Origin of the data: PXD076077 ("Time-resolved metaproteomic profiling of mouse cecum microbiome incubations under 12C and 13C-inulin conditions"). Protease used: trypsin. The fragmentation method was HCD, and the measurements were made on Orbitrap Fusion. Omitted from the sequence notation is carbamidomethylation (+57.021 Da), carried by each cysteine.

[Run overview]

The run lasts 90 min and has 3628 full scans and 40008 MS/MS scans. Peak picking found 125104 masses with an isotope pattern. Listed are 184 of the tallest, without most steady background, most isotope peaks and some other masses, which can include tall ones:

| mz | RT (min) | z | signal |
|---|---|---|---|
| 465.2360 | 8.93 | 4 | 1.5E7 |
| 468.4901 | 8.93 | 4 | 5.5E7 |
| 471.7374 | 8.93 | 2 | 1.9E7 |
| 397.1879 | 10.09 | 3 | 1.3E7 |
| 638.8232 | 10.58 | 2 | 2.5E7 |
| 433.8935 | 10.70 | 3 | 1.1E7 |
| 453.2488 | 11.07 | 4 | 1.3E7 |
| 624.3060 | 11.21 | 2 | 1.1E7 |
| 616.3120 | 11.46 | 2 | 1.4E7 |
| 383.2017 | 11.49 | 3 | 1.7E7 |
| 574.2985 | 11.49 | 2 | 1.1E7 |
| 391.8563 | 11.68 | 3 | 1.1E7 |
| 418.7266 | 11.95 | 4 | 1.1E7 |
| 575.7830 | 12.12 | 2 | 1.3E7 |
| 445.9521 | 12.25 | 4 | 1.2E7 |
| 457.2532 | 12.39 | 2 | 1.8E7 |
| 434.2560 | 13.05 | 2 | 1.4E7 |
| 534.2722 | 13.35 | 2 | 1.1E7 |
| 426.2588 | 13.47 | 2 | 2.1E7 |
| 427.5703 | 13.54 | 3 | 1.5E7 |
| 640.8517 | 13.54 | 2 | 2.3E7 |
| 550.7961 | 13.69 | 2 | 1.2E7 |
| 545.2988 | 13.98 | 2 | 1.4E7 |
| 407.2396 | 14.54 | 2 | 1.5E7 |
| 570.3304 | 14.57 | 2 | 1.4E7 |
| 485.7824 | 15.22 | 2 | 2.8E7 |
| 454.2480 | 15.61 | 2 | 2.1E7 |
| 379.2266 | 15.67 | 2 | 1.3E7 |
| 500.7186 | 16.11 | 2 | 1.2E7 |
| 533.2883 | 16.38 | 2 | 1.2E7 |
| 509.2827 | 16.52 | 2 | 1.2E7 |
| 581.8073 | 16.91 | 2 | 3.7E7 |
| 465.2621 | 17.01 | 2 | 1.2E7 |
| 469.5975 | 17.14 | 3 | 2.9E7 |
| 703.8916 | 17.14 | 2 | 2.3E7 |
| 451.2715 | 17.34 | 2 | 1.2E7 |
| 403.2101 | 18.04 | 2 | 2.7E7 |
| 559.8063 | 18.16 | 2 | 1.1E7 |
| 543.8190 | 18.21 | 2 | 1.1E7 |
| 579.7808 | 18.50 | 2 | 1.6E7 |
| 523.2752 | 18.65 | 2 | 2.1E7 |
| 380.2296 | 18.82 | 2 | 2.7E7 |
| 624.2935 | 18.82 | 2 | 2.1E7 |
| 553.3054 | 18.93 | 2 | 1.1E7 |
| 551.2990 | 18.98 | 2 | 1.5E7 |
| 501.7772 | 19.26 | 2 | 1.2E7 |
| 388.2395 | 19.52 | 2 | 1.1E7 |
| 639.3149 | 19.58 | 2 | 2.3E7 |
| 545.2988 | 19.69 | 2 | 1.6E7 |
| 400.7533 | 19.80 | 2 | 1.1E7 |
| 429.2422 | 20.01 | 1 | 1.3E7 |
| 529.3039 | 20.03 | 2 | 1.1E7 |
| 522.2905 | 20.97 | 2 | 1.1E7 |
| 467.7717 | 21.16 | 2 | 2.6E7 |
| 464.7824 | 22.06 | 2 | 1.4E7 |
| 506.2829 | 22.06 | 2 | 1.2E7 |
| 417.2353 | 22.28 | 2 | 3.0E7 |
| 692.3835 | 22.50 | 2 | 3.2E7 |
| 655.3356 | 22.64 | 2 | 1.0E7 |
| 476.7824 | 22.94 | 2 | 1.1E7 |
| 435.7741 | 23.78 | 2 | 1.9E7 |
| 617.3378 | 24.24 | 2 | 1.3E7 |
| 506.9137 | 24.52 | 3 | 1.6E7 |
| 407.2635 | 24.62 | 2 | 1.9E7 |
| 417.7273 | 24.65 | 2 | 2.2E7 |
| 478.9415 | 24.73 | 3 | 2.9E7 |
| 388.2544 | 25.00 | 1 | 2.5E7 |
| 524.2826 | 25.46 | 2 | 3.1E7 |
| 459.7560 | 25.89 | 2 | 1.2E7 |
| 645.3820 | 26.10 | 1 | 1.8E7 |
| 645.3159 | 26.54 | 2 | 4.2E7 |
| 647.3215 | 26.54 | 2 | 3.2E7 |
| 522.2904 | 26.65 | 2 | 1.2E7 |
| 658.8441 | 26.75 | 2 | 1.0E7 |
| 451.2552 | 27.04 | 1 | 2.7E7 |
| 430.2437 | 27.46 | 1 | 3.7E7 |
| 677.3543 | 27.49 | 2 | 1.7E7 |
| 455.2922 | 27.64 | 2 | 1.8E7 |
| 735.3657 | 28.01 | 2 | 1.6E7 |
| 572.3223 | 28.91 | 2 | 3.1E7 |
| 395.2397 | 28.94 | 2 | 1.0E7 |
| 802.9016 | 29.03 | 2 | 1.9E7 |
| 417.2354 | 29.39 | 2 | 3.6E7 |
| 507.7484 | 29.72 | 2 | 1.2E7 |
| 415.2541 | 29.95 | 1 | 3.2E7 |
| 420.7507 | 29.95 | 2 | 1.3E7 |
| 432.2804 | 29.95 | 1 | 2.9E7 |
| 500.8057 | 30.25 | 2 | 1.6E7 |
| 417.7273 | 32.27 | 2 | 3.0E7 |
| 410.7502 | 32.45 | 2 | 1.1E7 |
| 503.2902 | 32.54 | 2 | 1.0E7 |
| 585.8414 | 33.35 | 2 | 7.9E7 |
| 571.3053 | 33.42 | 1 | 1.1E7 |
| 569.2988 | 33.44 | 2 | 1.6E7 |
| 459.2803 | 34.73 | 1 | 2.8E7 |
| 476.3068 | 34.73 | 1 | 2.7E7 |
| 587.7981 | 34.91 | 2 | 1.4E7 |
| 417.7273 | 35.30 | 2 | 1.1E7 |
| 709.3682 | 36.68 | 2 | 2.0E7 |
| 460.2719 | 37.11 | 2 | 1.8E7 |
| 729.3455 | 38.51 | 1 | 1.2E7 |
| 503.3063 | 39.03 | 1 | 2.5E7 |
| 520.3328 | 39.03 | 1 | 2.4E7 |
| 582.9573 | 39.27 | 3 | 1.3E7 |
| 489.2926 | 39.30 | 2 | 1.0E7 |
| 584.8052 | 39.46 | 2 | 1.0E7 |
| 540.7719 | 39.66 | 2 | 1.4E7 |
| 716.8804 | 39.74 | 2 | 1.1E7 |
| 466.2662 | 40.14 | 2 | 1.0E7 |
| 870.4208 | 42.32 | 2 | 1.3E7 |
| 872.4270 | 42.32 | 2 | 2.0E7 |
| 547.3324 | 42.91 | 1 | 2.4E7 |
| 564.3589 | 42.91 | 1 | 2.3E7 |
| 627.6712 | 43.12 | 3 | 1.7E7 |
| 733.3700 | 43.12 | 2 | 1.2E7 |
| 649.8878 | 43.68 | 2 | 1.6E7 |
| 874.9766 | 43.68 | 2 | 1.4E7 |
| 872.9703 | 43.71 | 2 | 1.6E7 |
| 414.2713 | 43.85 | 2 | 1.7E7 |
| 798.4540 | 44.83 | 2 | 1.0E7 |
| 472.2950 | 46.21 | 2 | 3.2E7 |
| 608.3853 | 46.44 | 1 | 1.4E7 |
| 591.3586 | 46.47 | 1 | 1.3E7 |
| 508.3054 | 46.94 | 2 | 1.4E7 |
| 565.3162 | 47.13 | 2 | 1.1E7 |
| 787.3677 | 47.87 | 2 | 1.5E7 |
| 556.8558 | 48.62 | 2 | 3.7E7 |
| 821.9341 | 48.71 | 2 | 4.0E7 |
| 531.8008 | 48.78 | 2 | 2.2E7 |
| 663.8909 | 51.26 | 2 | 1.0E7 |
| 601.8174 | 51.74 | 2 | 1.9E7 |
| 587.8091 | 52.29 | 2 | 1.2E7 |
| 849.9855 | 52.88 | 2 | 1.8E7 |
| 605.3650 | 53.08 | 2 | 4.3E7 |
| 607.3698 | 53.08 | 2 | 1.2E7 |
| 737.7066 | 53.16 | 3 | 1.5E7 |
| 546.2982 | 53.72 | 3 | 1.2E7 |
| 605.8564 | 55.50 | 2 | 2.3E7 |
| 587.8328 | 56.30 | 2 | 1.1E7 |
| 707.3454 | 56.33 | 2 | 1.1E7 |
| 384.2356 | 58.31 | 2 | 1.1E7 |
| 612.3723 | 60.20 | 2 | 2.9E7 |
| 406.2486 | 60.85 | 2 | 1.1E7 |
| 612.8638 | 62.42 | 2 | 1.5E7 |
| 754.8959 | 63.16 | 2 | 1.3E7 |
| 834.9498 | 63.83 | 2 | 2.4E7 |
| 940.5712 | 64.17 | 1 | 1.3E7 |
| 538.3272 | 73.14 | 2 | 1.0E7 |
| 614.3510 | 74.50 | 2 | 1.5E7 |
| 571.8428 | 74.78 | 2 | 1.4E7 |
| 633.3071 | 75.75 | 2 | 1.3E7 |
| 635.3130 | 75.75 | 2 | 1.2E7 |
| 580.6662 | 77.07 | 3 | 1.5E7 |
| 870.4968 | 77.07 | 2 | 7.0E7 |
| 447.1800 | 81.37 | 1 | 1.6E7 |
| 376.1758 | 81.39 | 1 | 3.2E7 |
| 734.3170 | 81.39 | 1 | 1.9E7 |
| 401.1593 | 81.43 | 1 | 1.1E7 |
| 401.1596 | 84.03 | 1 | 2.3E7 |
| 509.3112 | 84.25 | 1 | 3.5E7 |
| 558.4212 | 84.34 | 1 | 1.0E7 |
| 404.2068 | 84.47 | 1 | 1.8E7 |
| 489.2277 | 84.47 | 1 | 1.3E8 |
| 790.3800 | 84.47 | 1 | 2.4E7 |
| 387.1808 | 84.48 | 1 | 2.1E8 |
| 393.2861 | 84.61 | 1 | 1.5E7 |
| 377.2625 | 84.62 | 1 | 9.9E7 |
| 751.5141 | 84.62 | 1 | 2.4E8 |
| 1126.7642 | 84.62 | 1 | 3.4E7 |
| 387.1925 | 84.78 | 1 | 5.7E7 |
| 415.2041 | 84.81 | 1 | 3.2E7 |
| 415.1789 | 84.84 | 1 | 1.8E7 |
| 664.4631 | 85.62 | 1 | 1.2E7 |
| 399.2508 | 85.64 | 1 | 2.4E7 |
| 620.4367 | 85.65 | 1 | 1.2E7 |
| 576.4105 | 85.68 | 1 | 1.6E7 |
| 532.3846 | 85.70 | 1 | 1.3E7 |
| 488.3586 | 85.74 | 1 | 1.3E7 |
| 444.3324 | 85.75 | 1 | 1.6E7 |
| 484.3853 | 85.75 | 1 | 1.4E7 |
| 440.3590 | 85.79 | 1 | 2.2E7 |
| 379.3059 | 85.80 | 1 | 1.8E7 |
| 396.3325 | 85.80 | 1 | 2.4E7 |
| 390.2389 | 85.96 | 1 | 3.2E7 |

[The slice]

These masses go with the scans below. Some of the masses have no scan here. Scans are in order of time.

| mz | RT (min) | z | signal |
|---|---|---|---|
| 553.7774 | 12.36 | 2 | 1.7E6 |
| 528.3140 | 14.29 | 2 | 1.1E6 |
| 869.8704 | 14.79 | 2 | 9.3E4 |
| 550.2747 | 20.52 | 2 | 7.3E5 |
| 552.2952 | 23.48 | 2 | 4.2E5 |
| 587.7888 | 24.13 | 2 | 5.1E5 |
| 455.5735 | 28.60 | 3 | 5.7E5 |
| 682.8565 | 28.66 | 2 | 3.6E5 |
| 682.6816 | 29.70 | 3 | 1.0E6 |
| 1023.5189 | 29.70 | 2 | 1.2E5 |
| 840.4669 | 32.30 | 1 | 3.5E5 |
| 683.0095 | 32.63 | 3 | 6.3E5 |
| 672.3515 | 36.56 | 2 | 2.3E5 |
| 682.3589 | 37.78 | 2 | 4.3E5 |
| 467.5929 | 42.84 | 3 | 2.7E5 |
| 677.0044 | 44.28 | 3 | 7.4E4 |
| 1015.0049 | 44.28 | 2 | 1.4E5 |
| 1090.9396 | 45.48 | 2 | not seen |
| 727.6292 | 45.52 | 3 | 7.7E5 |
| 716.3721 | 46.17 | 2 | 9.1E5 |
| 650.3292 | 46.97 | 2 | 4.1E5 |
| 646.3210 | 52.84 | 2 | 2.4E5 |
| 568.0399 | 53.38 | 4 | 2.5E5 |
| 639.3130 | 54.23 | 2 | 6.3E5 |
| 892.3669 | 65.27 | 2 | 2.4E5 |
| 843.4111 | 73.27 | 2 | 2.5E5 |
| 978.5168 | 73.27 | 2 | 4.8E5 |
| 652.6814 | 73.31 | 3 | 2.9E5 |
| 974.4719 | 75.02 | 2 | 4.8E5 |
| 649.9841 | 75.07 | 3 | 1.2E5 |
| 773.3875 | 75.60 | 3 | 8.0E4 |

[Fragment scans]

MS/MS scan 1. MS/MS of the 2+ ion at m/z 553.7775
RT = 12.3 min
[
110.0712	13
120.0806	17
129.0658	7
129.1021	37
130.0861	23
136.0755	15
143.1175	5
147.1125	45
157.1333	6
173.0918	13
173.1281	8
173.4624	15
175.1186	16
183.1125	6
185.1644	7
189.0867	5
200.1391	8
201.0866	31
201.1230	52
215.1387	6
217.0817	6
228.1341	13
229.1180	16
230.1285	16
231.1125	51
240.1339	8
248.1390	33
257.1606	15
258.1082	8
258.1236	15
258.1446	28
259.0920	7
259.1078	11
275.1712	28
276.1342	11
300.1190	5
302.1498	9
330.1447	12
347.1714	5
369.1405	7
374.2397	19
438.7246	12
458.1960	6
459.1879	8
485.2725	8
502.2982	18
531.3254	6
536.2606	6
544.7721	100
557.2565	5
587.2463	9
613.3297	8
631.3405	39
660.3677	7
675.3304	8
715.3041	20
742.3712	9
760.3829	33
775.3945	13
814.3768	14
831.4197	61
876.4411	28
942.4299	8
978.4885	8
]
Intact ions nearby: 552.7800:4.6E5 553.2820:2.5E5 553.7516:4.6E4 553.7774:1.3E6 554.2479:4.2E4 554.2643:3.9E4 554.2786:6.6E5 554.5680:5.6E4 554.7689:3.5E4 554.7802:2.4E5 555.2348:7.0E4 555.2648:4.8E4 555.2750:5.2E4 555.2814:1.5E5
Rank 1: QFAEEQVQK
Assignment confidence: very strong
Assigned peaks: immonium F 120.0806, y1-H2O 129.1021, y1-NH3 130.0861, y1 147.1125, int(AE-CO) 173.0918, int(QV-CO) 200.1391, int(AE) 201.0866, int(QV) 228.1341, a2 248.1390, y2-H2O 257.1606, int(EQ) 258.1082, b2-H2O 258.1236, y2-NH3 258.1446, int(EE) 259.0920, b2-NH3 259.1078, y2 275.1712, b2 276.1342, b3-NH3 330.1447, b3 347.1714, y3 374.2397, b4-NH3 459.1879, y4-NH3 485.2725, y4 502.2982, parent-H2O++ 544.7721, b5-H2O 587.2463, y5-H2O 613.3297, y5 631.3405, b6-H2O 715.3041, y6-H2O 742.3712, y6 760.3829, b7-H2O 814.3768, y7 831.4197, b8-H2O 942.4299, y8 978.4885

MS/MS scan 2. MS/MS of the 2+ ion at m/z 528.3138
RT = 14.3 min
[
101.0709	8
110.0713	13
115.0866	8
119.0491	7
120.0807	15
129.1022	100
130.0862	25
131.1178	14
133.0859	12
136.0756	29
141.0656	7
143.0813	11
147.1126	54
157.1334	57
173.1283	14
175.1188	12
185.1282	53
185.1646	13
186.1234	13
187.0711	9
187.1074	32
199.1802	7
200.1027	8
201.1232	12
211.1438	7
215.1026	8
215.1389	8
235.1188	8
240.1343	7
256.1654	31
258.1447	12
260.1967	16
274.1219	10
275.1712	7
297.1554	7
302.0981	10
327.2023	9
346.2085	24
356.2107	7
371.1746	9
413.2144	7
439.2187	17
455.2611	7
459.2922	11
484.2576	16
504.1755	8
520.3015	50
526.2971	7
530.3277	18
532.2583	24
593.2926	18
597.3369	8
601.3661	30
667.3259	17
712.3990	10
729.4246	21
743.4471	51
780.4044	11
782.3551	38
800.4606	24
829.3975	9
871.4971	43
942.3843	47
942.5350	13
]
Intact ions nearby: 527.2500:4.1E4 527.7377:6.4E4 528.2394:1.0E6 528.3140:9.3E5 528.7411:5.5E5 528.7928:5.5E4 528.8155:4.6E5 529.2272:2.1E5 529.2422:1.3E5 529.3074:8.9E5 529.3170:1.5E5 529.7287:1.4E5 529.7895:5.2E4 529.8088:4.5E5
Rank 1: LAAAQAAIAQK
Assignment confidence: very strong
Assigned peaks: immonium Q 101.0709, y1-H2O 129.1022, y1-NH3 130.0862, y1 147.1126, a2 157.1334, b2 185.1282, b3 256.1654, y2-NH3 258.1447, y2 275.1712, b4 327.2023, y3 346.2085, b5 455.2611, y4 459.2922, b6 526.2971, y5 530.3277, b7 597.3369, y6 601.3661, y7-NH3 712.3990, y7 729.4246, y8 800.4606, y9 871.4971, y10 942.5350

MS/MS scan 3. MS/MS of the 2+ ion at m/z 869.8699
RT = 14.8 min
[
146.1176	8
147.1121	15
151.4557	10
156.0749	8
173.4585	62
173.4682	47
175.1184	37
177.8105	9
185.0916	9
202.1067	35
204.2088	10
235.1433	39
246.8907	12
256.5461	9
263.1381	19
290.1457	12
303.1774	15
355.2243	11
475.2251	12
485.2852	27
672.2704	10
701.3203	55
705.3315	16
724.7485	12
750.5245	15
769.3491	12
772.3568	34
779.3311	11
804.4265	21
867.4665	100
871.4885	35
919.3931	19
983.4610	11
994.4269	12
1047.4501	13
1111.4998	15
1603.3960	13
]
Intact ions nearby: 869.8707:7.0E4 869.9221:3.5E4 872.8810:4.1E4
Rank 1: VYGEDGAQM(+15.99)APENADR
Assignment confidence: very strong
Assigned peaks: y1 175.1184, a2 235.1433, b2 263.1381, y2 290.1457, y4 475.2251, y6 701.3203, y7 772.3568, y8 919.3931, y9 1047.4501

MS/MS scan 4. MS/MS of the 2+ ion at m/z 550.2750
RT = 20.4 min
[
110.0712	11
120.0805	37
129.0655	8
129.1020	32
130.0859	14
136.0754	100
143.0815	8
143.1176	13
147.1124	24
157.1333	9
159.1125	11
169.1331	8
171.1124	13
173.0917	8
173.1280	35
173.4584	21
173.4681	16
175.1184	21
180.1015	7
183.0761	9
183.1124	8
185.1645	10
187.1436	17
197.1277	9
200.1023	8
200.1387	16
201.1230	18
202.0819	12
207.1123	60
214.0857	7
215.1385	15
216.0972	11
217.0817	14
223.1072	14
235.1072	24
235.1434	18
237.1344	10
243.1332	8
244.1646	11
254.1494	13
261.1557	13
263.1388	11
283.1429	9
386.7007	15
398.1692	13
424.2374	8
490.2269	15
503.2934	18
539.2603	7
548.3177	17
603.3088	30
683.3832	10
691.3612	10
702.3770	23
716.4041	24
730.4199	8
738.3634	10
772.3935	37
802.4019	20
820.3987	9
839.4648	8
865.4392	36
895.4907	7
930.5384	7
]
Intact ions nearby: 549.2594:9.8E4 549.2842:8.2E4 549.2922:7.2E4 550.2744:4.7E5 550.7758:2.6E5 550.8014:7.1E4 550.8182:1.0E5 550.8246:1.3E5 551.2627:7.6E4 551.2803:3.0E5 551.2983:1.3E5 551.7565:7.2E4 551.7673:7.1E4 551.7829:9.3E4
Rank 1: AYYVINDNK
Assignment confidence: very strong
Assigned peaks: y1-H2O 129.1020, y1-NH3 130.0859, immonium Y 136.0754, y1 147.1124, a2 207.1123, b2 235.1072, y2 261.1557, b3 398.1692, y4 490.2269, y5 603.3088, y6 702.3770, y7 865.4392

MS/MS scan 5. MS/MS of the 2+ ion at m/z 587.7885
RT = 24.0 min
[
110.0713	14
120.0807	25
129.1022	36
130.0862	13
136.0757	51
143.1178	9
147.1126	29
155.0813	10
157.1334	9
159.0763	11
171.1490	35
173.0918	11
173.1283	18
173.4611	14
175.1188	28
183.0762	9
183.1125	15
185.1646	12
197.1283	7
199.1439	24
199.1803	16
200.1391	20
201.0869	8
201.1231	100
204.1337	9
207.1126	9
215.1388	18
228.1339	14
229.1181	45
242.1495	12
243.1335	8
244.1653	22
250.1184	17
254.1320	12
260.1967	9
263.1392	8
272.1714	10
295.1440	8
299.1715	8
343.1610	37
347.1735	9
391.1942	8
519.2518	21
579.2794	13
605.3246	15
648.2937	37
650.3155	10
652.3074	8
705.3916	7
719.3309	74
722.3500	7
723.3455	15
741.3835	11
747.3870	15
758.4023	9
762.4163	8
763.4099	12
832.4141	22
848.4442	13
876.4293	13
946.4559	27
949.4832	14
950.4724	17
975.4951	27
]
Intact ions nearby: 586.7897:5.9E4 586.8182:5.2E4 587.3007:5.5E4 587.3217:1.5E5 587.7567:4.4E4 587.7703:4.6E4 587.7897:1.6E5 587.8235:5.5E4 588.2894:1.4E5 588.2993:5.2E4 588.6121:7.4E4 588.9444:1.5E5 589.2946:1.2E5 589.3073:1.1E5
Rank 1: DLNLAEQTDR
Assignment confidence: very strong
Assigned peaks: y1 175.1188, a2 201.1231, b2 229.1181, int(NLA) 299.1715, b3 343.1610, y3 391.1942, y4 519.2518, parent-NH3++ 579.2794, y5 648.2937, y6 719.3309, y7 832.4141, y8 946.4559

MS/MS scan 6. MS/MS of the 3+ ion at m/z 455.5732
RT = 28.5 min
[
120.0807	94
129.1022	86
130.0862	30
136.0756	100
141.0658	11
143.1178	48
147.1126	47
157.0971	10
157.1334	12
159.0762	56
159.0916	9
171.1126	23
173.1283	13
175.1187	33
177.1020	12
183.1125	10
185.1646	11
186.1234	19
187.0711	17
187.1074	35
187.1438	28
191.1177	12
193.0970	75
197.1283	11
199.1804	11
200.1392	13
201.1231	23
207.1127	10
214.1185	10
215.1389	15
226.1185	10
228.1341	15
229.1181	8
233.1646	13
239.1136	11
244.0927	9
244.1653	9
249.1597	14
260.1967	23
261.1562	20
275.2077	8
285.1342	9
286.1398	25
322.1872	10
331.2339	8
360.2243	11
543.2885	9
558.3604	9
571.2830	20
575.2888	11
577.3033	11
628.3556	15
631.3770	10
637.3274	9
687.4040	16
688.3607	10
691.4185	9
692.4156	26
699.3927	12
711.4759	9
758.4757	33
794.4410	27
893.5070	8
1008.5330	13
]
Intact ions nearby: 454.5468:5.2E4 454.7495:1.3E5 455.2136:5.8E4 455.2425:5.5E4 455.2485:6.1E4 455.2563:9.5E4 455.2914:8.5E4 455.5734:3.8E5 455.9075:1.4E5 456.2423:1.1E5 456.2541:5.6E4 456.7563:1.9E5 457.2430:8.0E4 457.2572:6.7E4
Rank 1: DAGLDVYEQVKK
Assignment confidence: very strong
Assigned peaks: y1-H2O 129.1022, y1-NH3 130.0862, immonium Y 136.0756, y1 147.1126, a2 159.0762, b2 187.0711, b3 244.0927, y2 275.2077, int(GLD) 286.1398, y5 631.3770, y6 794.4410, y7 893.5070, y8 1008.5330

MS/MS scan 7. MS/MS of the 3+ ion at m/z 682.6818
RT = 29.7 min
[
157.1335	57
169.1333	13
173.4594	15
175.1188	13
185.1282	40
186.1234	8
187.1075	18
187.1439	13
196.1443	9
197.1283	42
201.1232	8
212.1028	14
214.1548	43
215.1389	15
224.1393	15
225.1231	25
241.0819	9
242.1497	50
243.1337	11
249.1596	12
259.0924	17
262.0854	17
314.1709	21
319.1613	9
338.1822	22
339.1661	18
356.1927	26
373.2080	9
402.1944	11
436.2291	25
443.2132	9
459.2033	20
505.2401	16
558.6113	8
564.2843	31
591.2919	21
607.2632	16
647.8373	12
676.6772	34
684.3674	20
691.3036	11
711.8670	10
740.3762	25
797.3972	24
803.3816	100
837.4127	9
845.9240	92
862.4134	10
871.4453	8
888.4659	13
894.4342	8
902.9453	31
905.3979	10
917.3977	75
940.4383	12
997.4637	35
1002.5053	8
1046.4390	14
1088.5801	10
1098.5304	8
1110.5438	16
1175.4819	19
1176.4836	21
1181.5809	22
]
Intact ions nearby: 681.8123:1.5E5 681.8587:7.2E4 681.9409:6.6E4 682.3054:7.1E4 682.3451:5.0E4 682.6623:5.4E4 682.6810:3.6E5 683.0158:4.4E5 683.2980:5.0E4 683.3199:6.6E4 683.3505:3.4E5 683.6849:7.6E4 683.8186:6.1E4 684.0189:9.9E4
Rank 1: QLNPNGGAIALGHPVGASGCR
Assignment confidence: very strong
Assigned peaks: int(AI-CO) 157.1335, int(PV-CO) 169.1333, y1 175.1188, int(AI) 185.1282, int(PV) 197.1283, int(NP) 212.1028, a2 214.1548, b2-H2O 224.1393, b2-NH3 225.1231, b2 242.1497, b3-H2O 338.1822, b3-NH3 339.1661, b3 356.1927, y8++ 402.1944, y18+++ 564.2843, y12++ 591.2919, y6 607.2632, y13++ 647.8373, parent-H2O+++ 676.6772, y15++ 711.8670, y16++ 740.3762, y17++ 797.3972, y8 803.3816, y18-NH3++ 837.4127, y18++ 845.9240, y19-NH3++ 894.4342, y19++ 902.9453, y9 940.4383, y10 997.4637, b12-H2O 1088.5801, y11 1110.5438, y12 1181.5809

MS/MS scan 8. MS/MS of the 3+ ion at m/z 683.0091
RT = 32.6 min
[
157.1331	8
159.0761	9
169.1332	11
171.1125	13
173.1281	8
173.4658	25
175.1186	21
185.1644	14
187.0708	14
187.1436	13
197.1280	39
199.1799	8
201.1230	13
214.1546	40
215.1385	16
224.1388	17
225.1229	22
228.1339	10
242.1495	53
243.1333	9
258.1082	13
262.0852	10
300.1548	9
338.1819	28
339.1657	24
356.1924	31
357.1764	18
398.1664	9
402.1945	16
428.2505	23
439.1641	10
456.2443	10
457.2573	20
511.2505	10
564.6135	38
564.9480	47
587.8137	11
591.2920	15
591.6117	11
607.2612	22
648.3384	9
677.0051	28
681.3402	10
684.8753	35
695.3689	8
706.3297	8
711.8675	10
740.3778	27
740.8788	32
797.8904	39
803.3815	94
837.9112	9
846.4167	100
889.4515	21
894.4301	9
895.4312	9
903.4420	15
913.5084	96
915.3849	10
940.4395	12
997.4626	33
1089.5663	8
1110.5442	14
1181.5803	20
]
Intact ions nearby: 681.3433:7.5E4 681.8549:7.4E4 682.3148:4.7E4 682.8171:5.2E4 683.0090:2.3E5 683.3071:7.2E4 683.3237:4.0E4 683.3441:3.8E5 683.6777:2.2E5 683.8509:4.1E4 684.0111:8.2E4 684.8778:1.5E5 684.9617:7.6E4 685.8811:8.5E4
Against scan 7, the neutral mass is about 0.98 Da heavier. Recurring here: that scan's y8++, y9, y10, y11, y12, y12++, y15++ and y16++. Shifted by that mass, divided by the ion's charge: that scan's y17++ to 797.8904, y18++ to 846.4167, y18+++ to 564.6135, y19++ to 903.4420.
Rank 1: QLNPN(+0.98)GGAIALGHPVGASGCR
Assignment confidence: very strong
Assigned peaks: int(AS) 159.0761, int(PV-CO) 169.1332, int(LG) 171.1125, y1 175.1186, int(PV) 197.1280, a2 214.1546, b2-H2O 224.1388, b2-NH3 225.1229, int(LN) 228.1339, b2 242.1495, b3-H2O 338.1819, b3-NH3 339.1657, b3 356.1924, int(PN(+0.98)GGA) 398.1664, y8++ 402.1945, int(PN(+0.98)GGAI) 511.2505, y18+++ 564.6135, y18+++ 13C 564.9480, y12++ 591.2920, y6 607.2612, parent-H2O+++ 677.0051, y7 706.3297, y15++ 711.8675, y16++ 740.3778, b16-NH3++ 740.8788, y17++ 797.8904, y8 803.3815, y18-NH3++ 837.9112, y18++ 846.4167, y19-H2O++ 894.4301, y19++ 903.4420, y9 940.4395, y10 997.4626, b12-H2O 1089.5663, y11 1110.5442, y12 1181.5803

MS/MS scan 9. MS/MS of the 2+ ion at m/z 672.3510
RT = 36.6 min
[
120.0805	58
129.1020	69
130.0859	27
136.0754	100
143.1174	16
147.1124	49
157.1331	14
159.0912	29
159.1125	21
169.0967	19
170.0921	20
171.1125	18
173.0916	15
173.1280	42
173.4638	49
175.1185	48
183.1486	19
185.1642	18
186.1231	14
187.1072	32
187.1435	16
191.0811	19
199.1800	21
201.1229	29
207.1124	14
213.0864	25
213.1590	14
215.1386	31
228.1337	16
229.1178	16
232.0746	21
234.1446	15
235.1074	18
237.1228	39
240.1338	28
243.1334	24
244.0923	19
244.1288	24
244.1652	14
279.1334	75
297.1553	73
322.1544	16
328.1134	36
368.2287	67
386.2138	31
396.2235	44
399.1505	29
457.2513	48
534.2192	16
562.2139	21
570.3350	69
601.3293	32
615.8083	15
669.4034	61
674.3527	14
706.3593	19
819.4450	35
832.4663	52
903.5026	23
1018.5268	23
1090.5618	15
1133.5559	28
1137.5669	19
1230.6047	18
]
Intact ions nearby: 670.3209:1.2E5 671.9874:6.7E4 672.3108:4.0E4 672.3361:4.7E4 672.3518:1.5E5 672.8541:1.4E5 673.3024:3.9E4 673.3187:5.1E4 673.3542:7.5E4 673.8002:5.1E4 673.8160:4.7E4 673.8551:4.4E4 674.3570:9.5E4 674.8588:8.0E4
Rank 1: IPDDAYVIAPNR
Assignment confidence: very strong
Assigned peaks: immonium Y 136.0754, y1 175.1185, a2 183.1486, int(PDD) 328.1134, y3 386.2138, int(IAPN) 396.2235, int(PDDA) 399.1505, y4 457.2513, int(PDDAY) 562.2139, y5 570.3350, y11++ 615.8083, y6 669.4034, y7 832.4663, y8 903.5026, y9 1018.5268, y10 1133.5559, y11 1230.6047

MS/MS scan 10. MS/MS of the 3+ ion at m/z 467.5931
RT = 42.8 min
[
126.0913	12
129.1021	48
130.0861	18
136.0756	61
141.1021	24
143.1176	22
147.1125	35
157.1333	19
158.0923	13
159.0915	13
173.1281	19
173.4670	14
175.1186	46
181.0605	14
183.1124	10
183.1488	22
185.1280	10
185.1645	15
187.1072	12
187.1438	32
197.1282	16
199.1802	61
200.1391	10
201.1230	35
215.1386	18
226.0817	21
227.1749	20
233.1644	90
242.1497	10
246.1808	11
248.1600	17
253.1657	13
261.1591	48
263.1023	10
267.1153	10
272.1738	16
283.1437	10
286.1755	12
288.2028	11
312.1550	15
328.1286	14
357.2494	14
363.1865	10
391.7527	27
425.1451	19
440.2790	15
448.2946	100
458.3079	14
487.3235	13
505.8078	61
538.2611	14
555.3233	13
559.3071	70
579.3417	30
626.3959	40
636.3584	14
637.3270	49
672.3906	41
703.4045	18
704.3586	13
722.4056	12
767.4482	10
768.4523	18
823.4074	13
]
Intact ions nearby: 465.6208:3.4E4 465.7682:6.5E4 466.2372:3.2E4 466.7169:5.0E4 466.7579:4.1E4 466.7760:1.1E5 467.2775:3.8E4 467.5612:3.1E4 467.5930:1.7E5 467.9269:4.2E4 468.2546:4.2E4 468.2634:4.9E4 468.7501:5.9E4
Rank 1: ENFDLRPAGIIR
Assignment confidence: very strong
Assigned peaks: y1-NH3 158.0923, y1 175.1186, b2-H2O 226.0817, int(AGI) 242.1497, y2 288.2028, y7++ 391.7527, y8++ 448.2946, y4 458.3079, y9++ 505.8078, y10++ 579.3417, y6 626.3959, y11++ 636.3584

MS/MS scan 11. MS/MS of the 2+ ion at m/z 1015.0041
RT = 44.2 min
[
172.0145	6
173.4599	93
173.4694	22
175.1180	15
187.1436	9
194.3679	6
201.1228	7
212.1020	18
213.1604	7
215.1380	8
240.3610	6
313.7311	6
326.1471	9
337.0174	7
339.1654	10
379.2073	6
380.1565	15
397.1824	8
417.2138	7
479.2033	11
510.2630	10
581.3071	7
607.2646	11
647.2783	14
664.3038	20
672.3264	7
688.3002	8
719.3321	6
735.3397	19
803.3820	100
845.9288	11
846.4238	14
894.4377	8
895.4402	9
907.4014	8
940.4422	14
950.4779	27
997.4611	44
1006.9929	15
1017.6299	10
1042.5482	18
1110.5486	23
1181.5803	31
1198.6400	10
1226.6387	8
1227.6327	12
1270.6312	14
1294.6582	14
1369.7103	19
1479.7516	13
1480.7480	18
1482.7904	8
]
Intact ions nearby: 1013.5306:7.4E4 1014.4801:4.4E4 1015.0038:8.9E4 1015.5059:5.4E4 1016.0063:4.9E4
Against scan 7, the neutral mass is about 17.03 Da lighter. Shared peaks include that scan's y1, y6, y8, y9, y10, y11, y12 and y18++. Shifted by that mass: that scan's b3 to 339.1654.
Rank 1: (-17.03)-QLNPNGGAIALGHPVGASGCR
Assignment confidence: very strong
Assigned peaks: y1 175.1180, int(NP) 212.1020, int(NPN) 326.1471, b3 339.1654, int(ALGH) 379.2073, int(PNGGA) 397.1824, y4 479.2033, int(PNGGAI) 510.2630, y6 607.2646, b7-NH3 647.2783, b7 664.3038, b8 735.3397, y8 803.3820, y18++ 845.9288, y18++ 13C 846.4238, y19-NH3++ 894.4377, y9 940.4422, y20-H2O++ 950.4779, y10 997.4611, y11 1110.5486, y12 1181.5803, b13 1226.6387, b13 13C 1227.6327, y13 1294.6582, b16 1479.7516, b16 13C 1480.7480

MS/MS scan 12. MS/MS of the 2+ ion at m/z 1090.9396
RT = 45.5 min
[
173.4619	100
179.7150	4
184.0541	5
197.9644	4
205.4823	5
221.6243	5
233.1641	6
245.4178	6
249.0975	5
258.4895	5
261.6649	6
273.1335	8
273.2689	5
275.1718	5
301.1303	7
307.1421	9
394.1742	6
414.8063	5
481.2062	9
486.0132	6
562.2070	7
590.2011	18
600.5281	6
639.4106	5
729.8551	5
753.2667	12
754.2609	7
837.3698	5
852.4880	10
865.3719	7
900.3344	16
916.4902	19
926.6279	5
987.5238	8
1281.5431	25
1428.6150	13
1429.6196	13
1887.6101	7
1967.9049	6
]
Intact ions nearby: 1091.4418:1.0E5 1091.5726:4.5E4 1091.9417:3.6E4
Rank 1: YCEHYFPDMTENLSSCK
Assignment confidence: strong
Assigned peaks: y2 307.1421, y3 394.1742, y4 481.2062, a4 562.2070, b4 590.2011, b5 753.2667, y7 837.3698, b6 900.3344, y11 1281.5431, y12 1428.6150, y12 13C 1429.6196

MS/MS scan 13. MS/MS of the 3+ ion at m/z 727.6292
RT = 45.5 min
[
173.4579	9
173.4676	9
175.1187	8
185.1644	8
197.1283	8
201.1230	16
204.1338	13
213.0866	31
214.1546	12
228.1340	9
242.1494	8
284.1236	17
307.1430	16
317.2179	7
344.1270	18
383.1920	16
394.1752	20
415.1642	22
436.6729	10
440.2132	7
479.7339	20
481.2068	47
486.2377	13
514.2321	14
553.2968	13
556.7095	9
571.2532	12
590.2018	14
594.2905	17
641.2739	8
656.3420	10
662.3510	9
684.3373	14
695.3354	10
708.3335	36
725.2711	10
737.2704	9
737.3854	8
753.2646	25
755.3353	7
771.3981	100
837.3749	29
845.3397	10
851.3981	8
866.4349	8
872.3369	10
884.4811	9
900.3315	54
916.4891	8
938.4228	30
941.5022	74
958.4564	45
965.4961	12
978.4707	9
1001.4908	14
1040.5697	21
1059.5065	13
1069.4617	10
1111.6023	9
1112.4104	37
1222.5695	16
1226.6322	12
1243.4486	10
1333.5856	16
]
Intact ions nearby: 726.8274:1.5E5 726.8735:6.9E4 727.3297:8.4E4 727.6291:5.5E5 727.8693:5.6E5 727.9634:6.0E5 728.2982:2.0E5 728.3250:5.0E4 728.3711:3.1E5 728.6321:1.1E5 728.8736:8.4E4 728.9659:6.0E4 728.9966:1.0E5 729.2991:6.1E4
Same neutral mass as scan 12, at another charge and at about the same time. Recurring here: scan 12's b4, b5, b6, y2, y3, y4 and y7.
Rank 1: YCEHYFPDMTENLSSCK
Assignment confidence: very strong
Assigned peaks: y2 307.1430, int(PDM) 344.1270, y3 394.1752, y4 481.2068, b8++ 556.7095, b4 590.2018, y5 594.2905, y11++ 641.2739, y6 708.3335, a5 725.2711, b11++ 737.2704, b5 753.2646, y7 837.3749, a6 872.3369, b6 900.3315, y8 938.4228, y9 1069.4617, b8 1112.4104, b9 1243.4486

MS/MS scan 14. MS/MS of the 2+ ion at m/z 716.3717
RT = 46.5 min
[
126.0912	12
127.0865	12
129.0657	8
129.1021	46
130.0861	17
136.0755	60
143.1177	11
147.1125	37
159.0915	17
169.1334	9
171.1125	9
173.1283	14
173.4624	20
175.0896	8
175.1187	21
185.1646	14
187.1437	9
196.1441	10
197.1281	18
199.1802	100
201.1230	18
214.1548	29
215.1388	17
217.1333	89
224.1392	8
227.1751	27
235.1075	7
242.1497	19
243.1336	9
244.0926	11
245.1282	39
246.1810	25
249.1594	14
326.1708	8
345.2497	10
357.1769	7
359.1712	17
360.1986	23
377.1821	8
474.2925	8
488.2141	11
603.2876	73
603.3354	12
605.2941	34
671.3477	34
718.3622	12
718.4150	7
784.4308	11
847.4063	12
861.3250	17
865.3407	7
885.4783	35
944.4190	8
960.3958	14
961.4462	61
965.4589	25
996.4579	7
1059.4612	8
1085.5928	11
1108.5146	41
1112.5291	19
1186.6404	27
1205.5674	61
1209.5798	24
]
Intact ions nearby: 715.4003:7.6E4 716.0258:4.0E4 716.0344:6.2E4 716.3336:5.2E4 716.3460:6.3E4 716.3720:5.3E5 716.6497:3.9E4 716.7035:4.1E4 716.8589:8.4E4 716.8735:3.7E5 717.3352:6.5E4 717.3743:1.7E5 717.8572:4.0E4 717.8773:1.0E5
Rank 1: IIPFNEDEEVVK
Assignment confidence: very strong
Assigned peaks: y1-H2O 129.1021, y1-NH3 130.0861, y1 147.1125, a2 199.1802, b2 227.1751, y2 246.1810, y3 345.2497, int(PFN) 359.1712, y4 474.2925, int(PFNE) 488.2141, y10++ 603.2876, y5 603.3354, y6 718.3622, y7 847.4063, y8-NH3 944.4190, y8 961.4462, y9 1108.5146, y10 1205.5674

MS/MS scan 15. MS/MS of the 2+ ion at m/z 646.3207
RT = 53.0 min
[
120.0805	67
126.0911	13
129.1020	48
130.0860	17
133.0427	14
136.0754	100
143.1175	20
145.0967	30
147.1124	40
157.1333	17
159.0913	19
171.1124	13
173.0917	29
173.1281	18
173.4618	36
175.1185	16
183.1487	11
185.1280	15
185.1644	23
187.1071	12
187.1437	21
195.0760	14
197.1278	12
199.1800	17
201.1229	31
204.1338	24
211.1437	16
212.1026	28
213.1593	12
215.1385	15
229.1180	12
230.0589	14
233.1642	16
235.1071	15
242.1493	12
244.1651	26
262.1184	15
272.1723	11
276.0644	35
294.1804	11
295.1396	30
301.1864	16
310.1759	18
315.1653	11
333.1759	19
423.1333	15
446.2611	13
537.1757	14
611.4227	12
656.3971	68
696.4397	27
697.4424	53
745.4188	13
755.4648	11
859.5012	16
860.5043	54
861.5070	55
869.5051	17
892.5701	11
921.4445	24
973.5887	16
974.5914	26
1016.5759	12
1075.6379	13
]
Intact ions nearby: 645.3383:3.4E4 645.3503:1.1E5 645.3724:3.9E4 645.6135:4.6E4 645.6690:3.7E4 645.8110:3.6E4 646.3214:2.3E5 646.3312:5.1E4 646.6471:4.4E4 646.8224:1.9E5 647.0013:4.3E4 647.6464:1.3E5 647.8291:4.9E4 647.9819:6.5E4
Rank 1: no confident match

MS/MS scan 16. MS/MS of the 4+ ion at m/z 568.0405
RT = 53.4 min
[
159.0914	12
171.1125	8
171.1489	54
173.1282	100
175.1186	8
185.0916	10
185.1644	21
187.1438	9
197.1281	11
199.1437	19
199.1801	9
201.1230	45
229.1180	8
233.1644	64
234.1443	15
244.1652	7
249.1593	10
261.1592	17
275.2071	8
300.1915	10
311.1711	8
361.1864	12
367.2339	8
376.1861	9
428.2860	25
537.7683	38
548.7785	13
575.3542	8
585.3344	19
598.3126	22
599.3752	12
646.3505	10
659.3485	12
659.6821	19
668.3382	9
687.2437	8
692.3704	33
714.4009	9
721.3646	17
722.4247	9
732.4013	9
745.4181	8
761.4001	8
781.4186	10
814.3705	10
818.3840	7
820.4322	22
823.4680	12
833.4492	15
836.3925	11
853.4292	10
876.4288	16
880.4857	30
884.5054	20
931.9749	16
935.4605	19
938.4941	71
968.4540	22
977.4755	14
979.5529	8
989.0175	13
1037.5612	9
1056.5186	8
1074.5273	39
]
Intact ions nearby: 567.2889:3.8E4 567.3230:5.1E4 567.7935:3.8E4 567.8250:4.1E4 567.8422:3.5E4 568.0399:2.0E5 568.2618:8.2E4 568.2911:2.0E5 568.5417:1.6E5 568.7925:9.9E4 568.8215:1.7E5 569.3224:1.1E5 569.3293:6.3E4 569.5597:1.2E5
Rank 1: FLDPPLHEFVPTEEDDIKK
Assignment confidence: strong
Assigned peaks: a2 233.1644, b2 261.1592, y2 275.2071, b3 376.1861, y9++ 537.7683, b9++ 548.7785, b10++ 598.3126, int(PTEEDD) 687.2437, int(PPLHEF) 721.3646, b7 820.4322, y7 876.4288, y8 977.4755, y9-H2O 1056.5186, y9 1074.5273

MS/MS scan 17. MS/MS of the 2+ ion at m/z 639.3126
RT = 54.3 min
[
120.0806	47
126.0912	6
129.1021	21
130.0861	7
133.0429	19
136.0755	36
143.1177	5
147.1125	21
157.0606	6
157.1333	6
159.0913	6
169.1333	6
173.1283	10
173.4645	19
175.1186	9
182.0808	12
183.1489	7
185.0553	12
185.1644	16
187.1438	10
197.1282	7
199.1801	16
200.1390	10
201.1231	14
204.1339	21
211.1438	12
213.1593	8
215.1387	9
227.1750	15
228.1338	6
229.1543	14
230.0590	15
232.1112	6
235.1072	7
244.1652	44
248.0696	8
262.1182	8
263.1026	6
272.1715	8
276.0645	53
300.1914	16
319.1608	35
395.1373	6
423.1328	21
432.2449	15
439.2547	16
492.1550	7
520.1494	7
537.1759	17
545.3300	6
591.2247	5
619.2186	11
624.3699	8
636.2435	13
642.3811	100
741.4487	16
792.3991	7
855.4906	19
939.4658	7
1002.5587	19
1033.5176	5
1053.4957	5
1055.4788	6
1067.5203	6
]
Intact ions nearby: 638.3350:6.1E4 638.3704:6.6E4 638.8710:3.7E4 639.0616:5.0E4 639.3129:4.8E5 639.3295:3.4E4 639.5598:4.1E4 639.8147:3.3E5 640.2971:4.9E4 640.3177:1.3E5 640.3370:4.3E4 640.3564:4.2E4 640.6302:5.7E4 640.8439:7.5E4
Rank 1: CDFNVPLIDGK
Assignment confidence: very strong
Assigned peaks: immonium F 120.0806, y1-H2O 129.1021, y1-NH3 130.0861, a1 133.0429, y1 147.1125, int(VP-CO) 169.1333, int(PL-CO) 183.1489, int(VP) 197.1282, int(LI-CO) 199.1801, y2 204.1339, int(PL) 211.1438, int(LI) 227.1750, int(DF-CO) 235.1072, a2 248.0696, int(FN) 262.1182, int(DF) 263.1026, b2 276.0645, y3 319.1608, a3 395.1373, b3 423.1328, y4 432.2449, int(PLID) 439.2547, b4-NH3 520.1494, b4 537.1759, y5 545.3300, b5-NH3 619.2186, y6-H2O 624.3699, b5 636.2435, y6 642.3811, y7 741.4487, y8 855.4906, y9 1002.5587

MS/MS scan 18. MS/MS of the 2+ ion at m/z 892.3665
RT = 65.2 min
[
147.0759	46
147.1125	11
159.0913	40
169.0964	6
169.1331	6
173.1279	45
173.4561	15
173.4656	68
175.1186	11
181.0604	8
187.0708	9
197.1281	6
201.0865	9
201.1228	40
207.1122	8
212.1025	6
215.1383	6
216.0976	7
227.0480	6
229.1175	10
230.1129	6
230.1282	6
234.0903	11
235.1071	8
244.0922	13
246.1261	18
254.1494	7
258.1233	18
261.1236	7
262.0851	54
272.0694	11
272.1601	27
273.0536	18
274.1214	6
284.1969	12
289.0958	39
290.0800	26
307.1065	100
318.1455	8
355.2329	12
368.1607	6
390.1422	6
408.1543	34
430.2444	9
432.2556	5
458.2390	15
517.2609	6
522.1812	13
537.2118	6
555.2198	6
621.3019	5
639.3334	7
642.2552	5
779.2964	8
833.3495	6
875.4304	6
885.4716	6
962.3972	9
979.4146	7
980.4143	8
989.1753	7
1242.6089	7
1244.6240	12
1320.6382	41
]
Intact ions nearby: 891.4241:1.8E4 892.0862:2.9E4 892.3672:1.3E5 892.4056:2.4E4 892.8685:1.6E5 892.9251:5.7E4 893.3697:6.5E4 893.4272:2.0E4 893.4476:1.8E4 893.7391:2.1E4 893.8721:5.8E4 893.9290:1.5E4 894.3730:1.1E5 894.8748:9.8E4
Rank 1: TVAWYDNEYSFTCQ
Assignment confidence: very strong
Assigned peaks: y1 147.0759, immonium W 159.0913, a2 173.1279, b2 201.1228, int(SF-CO) 207.1122, int(NE-CO) 216.0976, int(AW-CO) 230.1282, int(TC-CO) 234.0903, int(SF) 235.1071, int(NE) 244.0922, b3-H2O 254.1494, int(AW) 258.1233, int(TC) 262.0851, b3 272.1601, y2-H2O 289.0958, y2-NH3 290.0800, y2 307.1065, y3-H2O 390.1422, y3 408.1543, a4 430.2444, b4 458.2390, int(YDNE) 522.1812, y4-H2O 537.2118, y4 555.2198, b5 621.3019, y5 642.2552, b7-NH3 833.3495, b8 979.4146, b8 13C 980.4143

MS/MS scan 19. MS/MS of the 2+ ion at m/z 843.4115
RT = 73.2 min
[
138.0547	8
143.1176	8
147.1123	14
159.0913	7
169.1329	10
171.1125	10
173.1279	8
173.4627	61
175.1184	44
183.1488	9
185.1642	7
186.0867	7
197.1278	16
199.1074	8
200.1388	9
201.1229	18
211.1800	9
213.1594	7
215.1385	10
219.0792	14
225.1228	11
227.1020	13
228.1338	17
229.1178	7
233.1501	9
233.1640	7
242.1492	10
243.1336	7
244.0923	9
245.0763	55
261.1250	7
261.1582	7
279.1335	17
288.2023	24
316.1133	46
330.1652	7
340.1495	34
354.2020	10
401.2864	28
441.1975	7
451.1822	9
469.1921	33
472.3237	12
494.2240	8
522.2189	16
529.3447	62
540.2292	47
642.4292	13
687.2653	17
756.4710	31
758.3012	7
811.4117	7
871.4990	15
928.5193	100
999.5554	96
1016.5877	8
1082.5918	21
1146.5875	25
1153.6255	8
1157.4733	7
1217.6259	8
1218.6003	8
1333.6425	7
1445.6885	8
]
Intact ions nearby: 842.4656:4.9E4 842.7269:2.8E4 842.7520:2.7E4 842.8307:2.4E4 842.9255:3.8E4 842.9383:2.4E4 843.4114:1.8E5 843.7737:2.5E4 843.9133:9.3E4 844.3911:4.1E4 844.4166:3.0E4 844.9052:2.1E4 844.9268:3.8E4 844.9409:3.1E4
Rank 1: (-17.03)-QLDEAM(+15.99)AGDNIGALLR
Assignment confidence: very strong
Assigned peaks: int(IG-CO) 143.1176, int(IG) 171.1125, y1 175.1184, a2 197.1278, int(NI-CO) 200.1388, int(LD-CO) 201.1229, int(AM(+15.99)) 219.0792, b2 225.1228, int(NI) 228.1338, int(LD) 229.1178, int(IGA) 242.1492, int(AGD) 244.0923, int(DE) 245.0763, y2 288.2023, int(DEA) 316.1133, b3 340.1495, y3 401.2864, a4 441.1975, b4-H2O 451.1822, b4 469.1921, y4 472.3237, b5-H2O 522.2189, y5 529.3447, b5 540.2292, y6 642.4292, b6 687.2653, y7 756.4710, b7 758.3012, parent-CH4SO++ 811.4117, y8 871.4990, y9 928.5193, y10 999.5554, y11-CH4SO 1082.5918, y11 1146.5875, y12-CH4SO 1153.6255, b11 1157.4733, y12 1217.6259

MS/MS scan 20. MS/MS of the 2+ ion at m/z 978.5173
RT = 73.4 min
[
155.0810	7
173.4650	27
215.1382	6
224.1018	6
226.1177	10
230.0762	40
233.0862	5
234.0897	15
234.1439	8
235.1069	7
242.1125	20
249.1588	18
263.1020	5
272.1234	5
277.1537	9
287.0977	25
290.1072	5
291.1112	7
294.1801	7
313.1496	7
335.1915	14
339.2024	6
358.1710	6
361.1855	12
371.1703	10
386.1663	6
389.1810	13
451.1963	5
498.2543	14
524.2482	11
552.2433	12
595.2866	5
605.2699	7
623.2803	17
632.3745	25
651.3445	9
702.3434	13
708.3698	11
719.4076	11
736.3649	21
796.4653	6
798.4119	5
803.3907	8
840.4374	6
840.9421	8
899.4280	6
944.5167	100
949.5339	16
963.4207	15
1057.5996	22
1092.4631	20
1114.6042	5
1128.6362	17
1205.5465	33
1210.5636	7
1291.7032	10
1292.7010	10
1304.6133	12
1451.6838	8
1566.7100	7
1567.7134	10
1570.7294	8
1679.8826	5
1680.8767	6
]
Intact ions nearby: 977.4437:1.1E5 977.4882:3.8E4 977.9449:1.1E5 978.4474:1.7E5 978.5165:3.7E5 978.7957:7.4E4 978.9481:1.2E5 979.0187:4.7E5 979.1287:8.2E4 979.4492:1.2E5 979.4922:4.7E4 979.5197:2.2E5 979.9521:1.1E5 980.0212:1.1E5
Rank 1: IYPGSFYALPQSPQLFK
Assignment confidence: very strong
Assigned peaks: int(PGS-H2O) 224.1018, int(PGS) 242.1125, a2 249.1588, b2 277.1537, y2 294.1801, int(PQS) 313.1496, int(LPQ) 339.2024, int(PGSF) 389.1810, int(PGSFY) 552.2433, int(PGSFYA) 623.2803, y5 632.3745, int(PQSPQL) 651.3445, y6 719.4076, y15++ 840.4374, y15++ 13C 840.9421, b8 899.4280, y8 944.5167, y9 1057.5996, y10 1128.6362, y11 1291.7032, y11 13C 1292.7010, y15 1679.8826, y15 13C 1680.8767

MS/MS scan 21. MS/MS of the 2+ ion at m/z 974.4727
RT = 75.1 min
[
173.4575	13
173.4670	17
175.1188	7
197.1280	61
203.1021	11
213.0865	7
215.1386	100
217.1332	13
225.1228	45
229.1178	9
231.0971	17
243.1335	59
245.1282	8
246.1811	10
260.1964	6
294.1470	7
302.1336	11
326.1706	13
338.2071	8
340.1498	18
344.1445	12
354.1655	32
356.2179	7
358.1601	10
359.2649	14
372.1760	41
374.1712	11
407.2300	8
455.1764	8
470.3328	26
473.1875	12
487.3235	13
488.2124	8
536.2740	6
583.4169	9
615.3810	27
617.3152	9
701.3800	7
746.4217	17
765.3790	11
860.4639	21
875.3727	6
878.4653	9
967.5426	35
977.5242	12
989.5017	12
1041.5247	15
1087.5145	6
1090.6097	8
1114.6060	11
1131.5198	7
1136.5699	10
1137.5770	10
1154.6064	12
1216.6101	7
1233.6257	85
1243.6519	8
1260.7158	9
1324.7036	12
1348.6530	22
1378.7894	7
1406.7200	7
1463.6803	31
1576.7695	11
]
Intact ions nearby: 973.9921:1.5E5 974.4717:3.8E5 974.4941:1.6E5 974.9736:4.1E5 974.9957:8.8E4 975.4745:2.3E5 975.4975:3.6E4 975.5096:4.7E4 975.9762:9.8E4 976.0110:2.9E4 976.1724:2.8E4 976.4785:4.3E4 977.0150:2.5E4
Rank 1: DIELEDPFENMGAQLVK
Assignment confidence: very strong
Assigned peaks: b2 229.1178, y2 246.1811, int(IEL-H2O) 338.2071, b3-H2O 340.1498, int(ELE-H2O) 354.1655, int(IEL) 356.2179, b3 358.1601, y3 359.2649, int(ELE) 372.1760, int(PFE) 374.1712, y4 487.3235, int(PFEN) 488.2124, y6 615.3810, y11++ 617.3152, y7 746.4217, y8 860.4639, y9 989.5017, y10 1136.5699, y10 13C 1137.5770, y11-NH3 1216.6101, y11 1233.6257, y12 1348.6530

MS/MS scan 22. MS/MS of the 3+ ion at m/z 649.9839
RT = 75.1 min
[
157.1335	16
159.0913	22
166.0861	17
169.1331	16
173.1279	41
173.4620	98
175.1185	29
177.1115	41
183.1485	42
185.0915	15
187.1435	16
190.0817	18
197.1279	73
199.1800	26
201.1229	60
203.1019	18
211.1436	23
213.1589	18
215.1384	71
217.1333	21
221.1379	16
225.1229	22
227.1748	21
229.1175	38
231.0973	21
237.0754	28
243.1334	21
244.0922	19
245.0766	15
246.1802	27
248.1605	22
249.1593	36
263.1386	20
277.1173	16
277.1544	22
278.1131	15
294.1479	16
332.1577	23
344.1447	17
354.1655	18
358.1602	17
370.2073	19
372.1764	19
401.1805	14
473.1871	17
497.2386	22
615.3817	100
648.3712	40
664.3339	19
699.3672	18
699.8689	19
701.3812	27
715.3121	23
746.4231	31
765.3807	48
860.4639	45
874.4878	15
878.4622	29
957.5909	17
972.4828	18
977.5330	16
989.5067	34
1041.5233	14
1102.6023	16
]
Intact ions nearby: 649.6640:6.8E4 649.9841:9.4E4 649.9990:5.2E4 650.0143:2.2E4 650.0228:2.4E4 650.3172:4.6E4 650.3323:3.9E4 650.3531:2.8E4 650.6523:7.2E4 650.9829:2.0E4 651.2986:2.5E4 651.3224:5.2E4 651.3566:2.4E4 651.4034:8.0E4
The same neutral mass as scan 21, in a different charge state and at about the same time. Recurring here: scan 21's b2, b3, y2, y6, y7, y8 and y9.
Rank 1: DIELEDPFENMGAQLVK
Assignment confidence: very strong
Assigned peaks: a2 201.1229, b2 229.1175, y2 246.1802, int(ELE-H2O) 354.1655, b3 358.1602, int(GAQL) 370.2073, int(ELE) 372.1764, y6 615.3817, b6 715.3121, y7 746.4231, y8 860.4639, y9-NH3 972.4828, y9 989.5067

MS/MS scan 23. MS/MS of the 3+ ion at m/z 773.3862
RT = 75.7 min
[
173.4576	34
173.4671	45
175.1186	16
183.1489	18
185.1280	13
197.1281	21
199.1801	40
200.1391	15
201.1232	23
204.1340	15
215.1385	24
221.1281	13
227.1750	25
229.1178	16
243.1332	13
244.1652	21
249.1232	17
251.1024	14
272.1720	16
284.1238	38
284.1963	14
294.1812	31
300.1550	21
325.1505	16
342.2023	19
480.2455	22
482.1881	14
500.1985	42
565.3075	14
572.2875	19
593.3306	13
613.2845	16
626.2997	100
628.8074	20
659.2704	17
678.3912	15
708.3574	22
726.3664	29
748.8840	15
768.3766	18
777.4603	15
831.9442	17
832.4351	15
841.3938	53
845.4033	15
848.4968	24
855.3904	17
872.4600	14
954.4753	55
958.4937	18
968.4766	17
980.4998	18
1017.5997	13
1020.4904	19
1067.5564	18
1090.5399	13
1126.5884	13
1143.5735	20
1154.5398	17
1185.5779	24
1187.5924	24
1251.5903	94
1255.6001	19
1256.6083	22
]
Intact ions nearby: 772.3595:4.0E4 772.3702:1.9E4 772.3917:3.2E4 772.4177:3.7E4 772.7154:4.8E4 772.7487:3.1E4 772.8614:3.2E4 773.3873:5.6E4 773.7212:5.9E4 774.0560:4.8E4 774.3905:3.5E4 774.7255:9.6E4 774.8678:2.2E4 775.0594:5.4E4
Rank 1: ILDPGETDILPGELM(+15.99)DIGEFK
Assignment confidence: very strong
Assigned peaks: a2 199.1801, b2 227.1750, int(PGE) 284.1238, y2 294.1812, int(GEL) 300.1550, b3 342.2023, y4 480.2455, int(PGETD) 500.1985, y5 593.3306, int(PGETDI) 613.2845, y11++ 626.2997, int(PGELM(+15.99)D) 659.2704, y6 708.3574, b7 726.3664, b8 841.3938, y7 855.3904, b9 954.4753, y8 968.4766, b10 1067.5564, y10-CH4SO 1090.5399, y10 1154.5398, y11-CH4SO 1187.5924, y11 1251.5903

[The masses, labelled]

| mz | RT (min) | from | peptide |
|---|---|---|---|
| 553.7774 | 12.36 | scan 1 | QFAEEQVQK |
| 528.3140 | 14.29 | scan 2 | LAAAQAAIAQK |
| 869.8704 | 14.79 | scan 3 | VYGEDGAQM(+15.99)APENADR |
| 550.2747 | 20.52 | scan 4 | AYYVINDNK |
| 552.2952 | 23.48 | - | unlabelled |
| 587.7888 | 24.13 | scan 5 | DLNLAEQTDR |
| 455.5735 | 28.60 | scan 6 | DAGLDVYEQVKK |
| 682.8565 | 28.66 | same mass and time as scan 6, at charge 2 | DAGLDVYEQVKK |
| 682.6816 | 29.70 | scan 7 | QLNPNGGAIALGHPVGASGCR |
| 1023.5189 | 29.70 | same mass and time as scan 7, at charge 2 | QLNPNGGAIALGHPVGASGCR |
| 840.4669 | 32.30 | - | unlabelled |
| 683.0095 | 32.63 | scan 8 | QLNPN(+0.98)GGAIALGHPVGASGCR |
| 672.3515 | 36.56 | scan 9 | IPDDAYVIAPNR |
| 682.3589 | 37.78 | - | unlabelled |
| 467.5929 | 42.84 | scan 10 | ENFDLRPAGIIR |
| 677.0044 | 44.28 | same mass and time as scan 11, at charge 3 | (-17.03)-QLNPNGGAIALGHPVGASGCR |
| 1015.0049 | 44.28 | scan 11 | (-17.03)-QLNPNGGAIALGHPVGASGCR |
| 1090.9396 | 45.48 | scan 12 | YCEHYFPDMTENLSSCK |
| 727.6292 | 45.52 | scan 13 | YCEHYFPDMTENLSSCK |
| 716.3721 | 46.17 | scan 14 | IIPFNEDEEVVK |
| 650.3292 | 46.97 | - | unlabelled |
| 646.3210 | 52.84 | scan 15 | unlabelled |
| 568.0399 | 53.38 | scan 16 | FLDPPLHEFVPTEEDDIKK |
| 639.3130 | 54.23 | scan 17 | CDFNVPLIDGK |
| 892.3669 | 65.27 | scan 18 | TVAWYDNEYSFTCQ |
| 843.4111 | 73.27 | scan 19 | (-17.03)-QLDEAM(+15.99)AGDNIGALLR |
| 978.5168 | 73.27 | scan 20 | IYPGSFYALPQSPQLFK |
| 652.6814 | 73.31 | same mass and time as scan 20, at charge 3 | IYPGSFYALPQSPQLFK |
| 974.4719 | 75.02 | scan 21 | DIELEDPFENMGAQLVK |
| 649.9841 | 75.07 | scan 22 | DIELEDPFENMGAQLVK |
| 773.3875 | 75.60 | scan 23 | ILDPGETDILPGELM(+15.99)DIGEFK |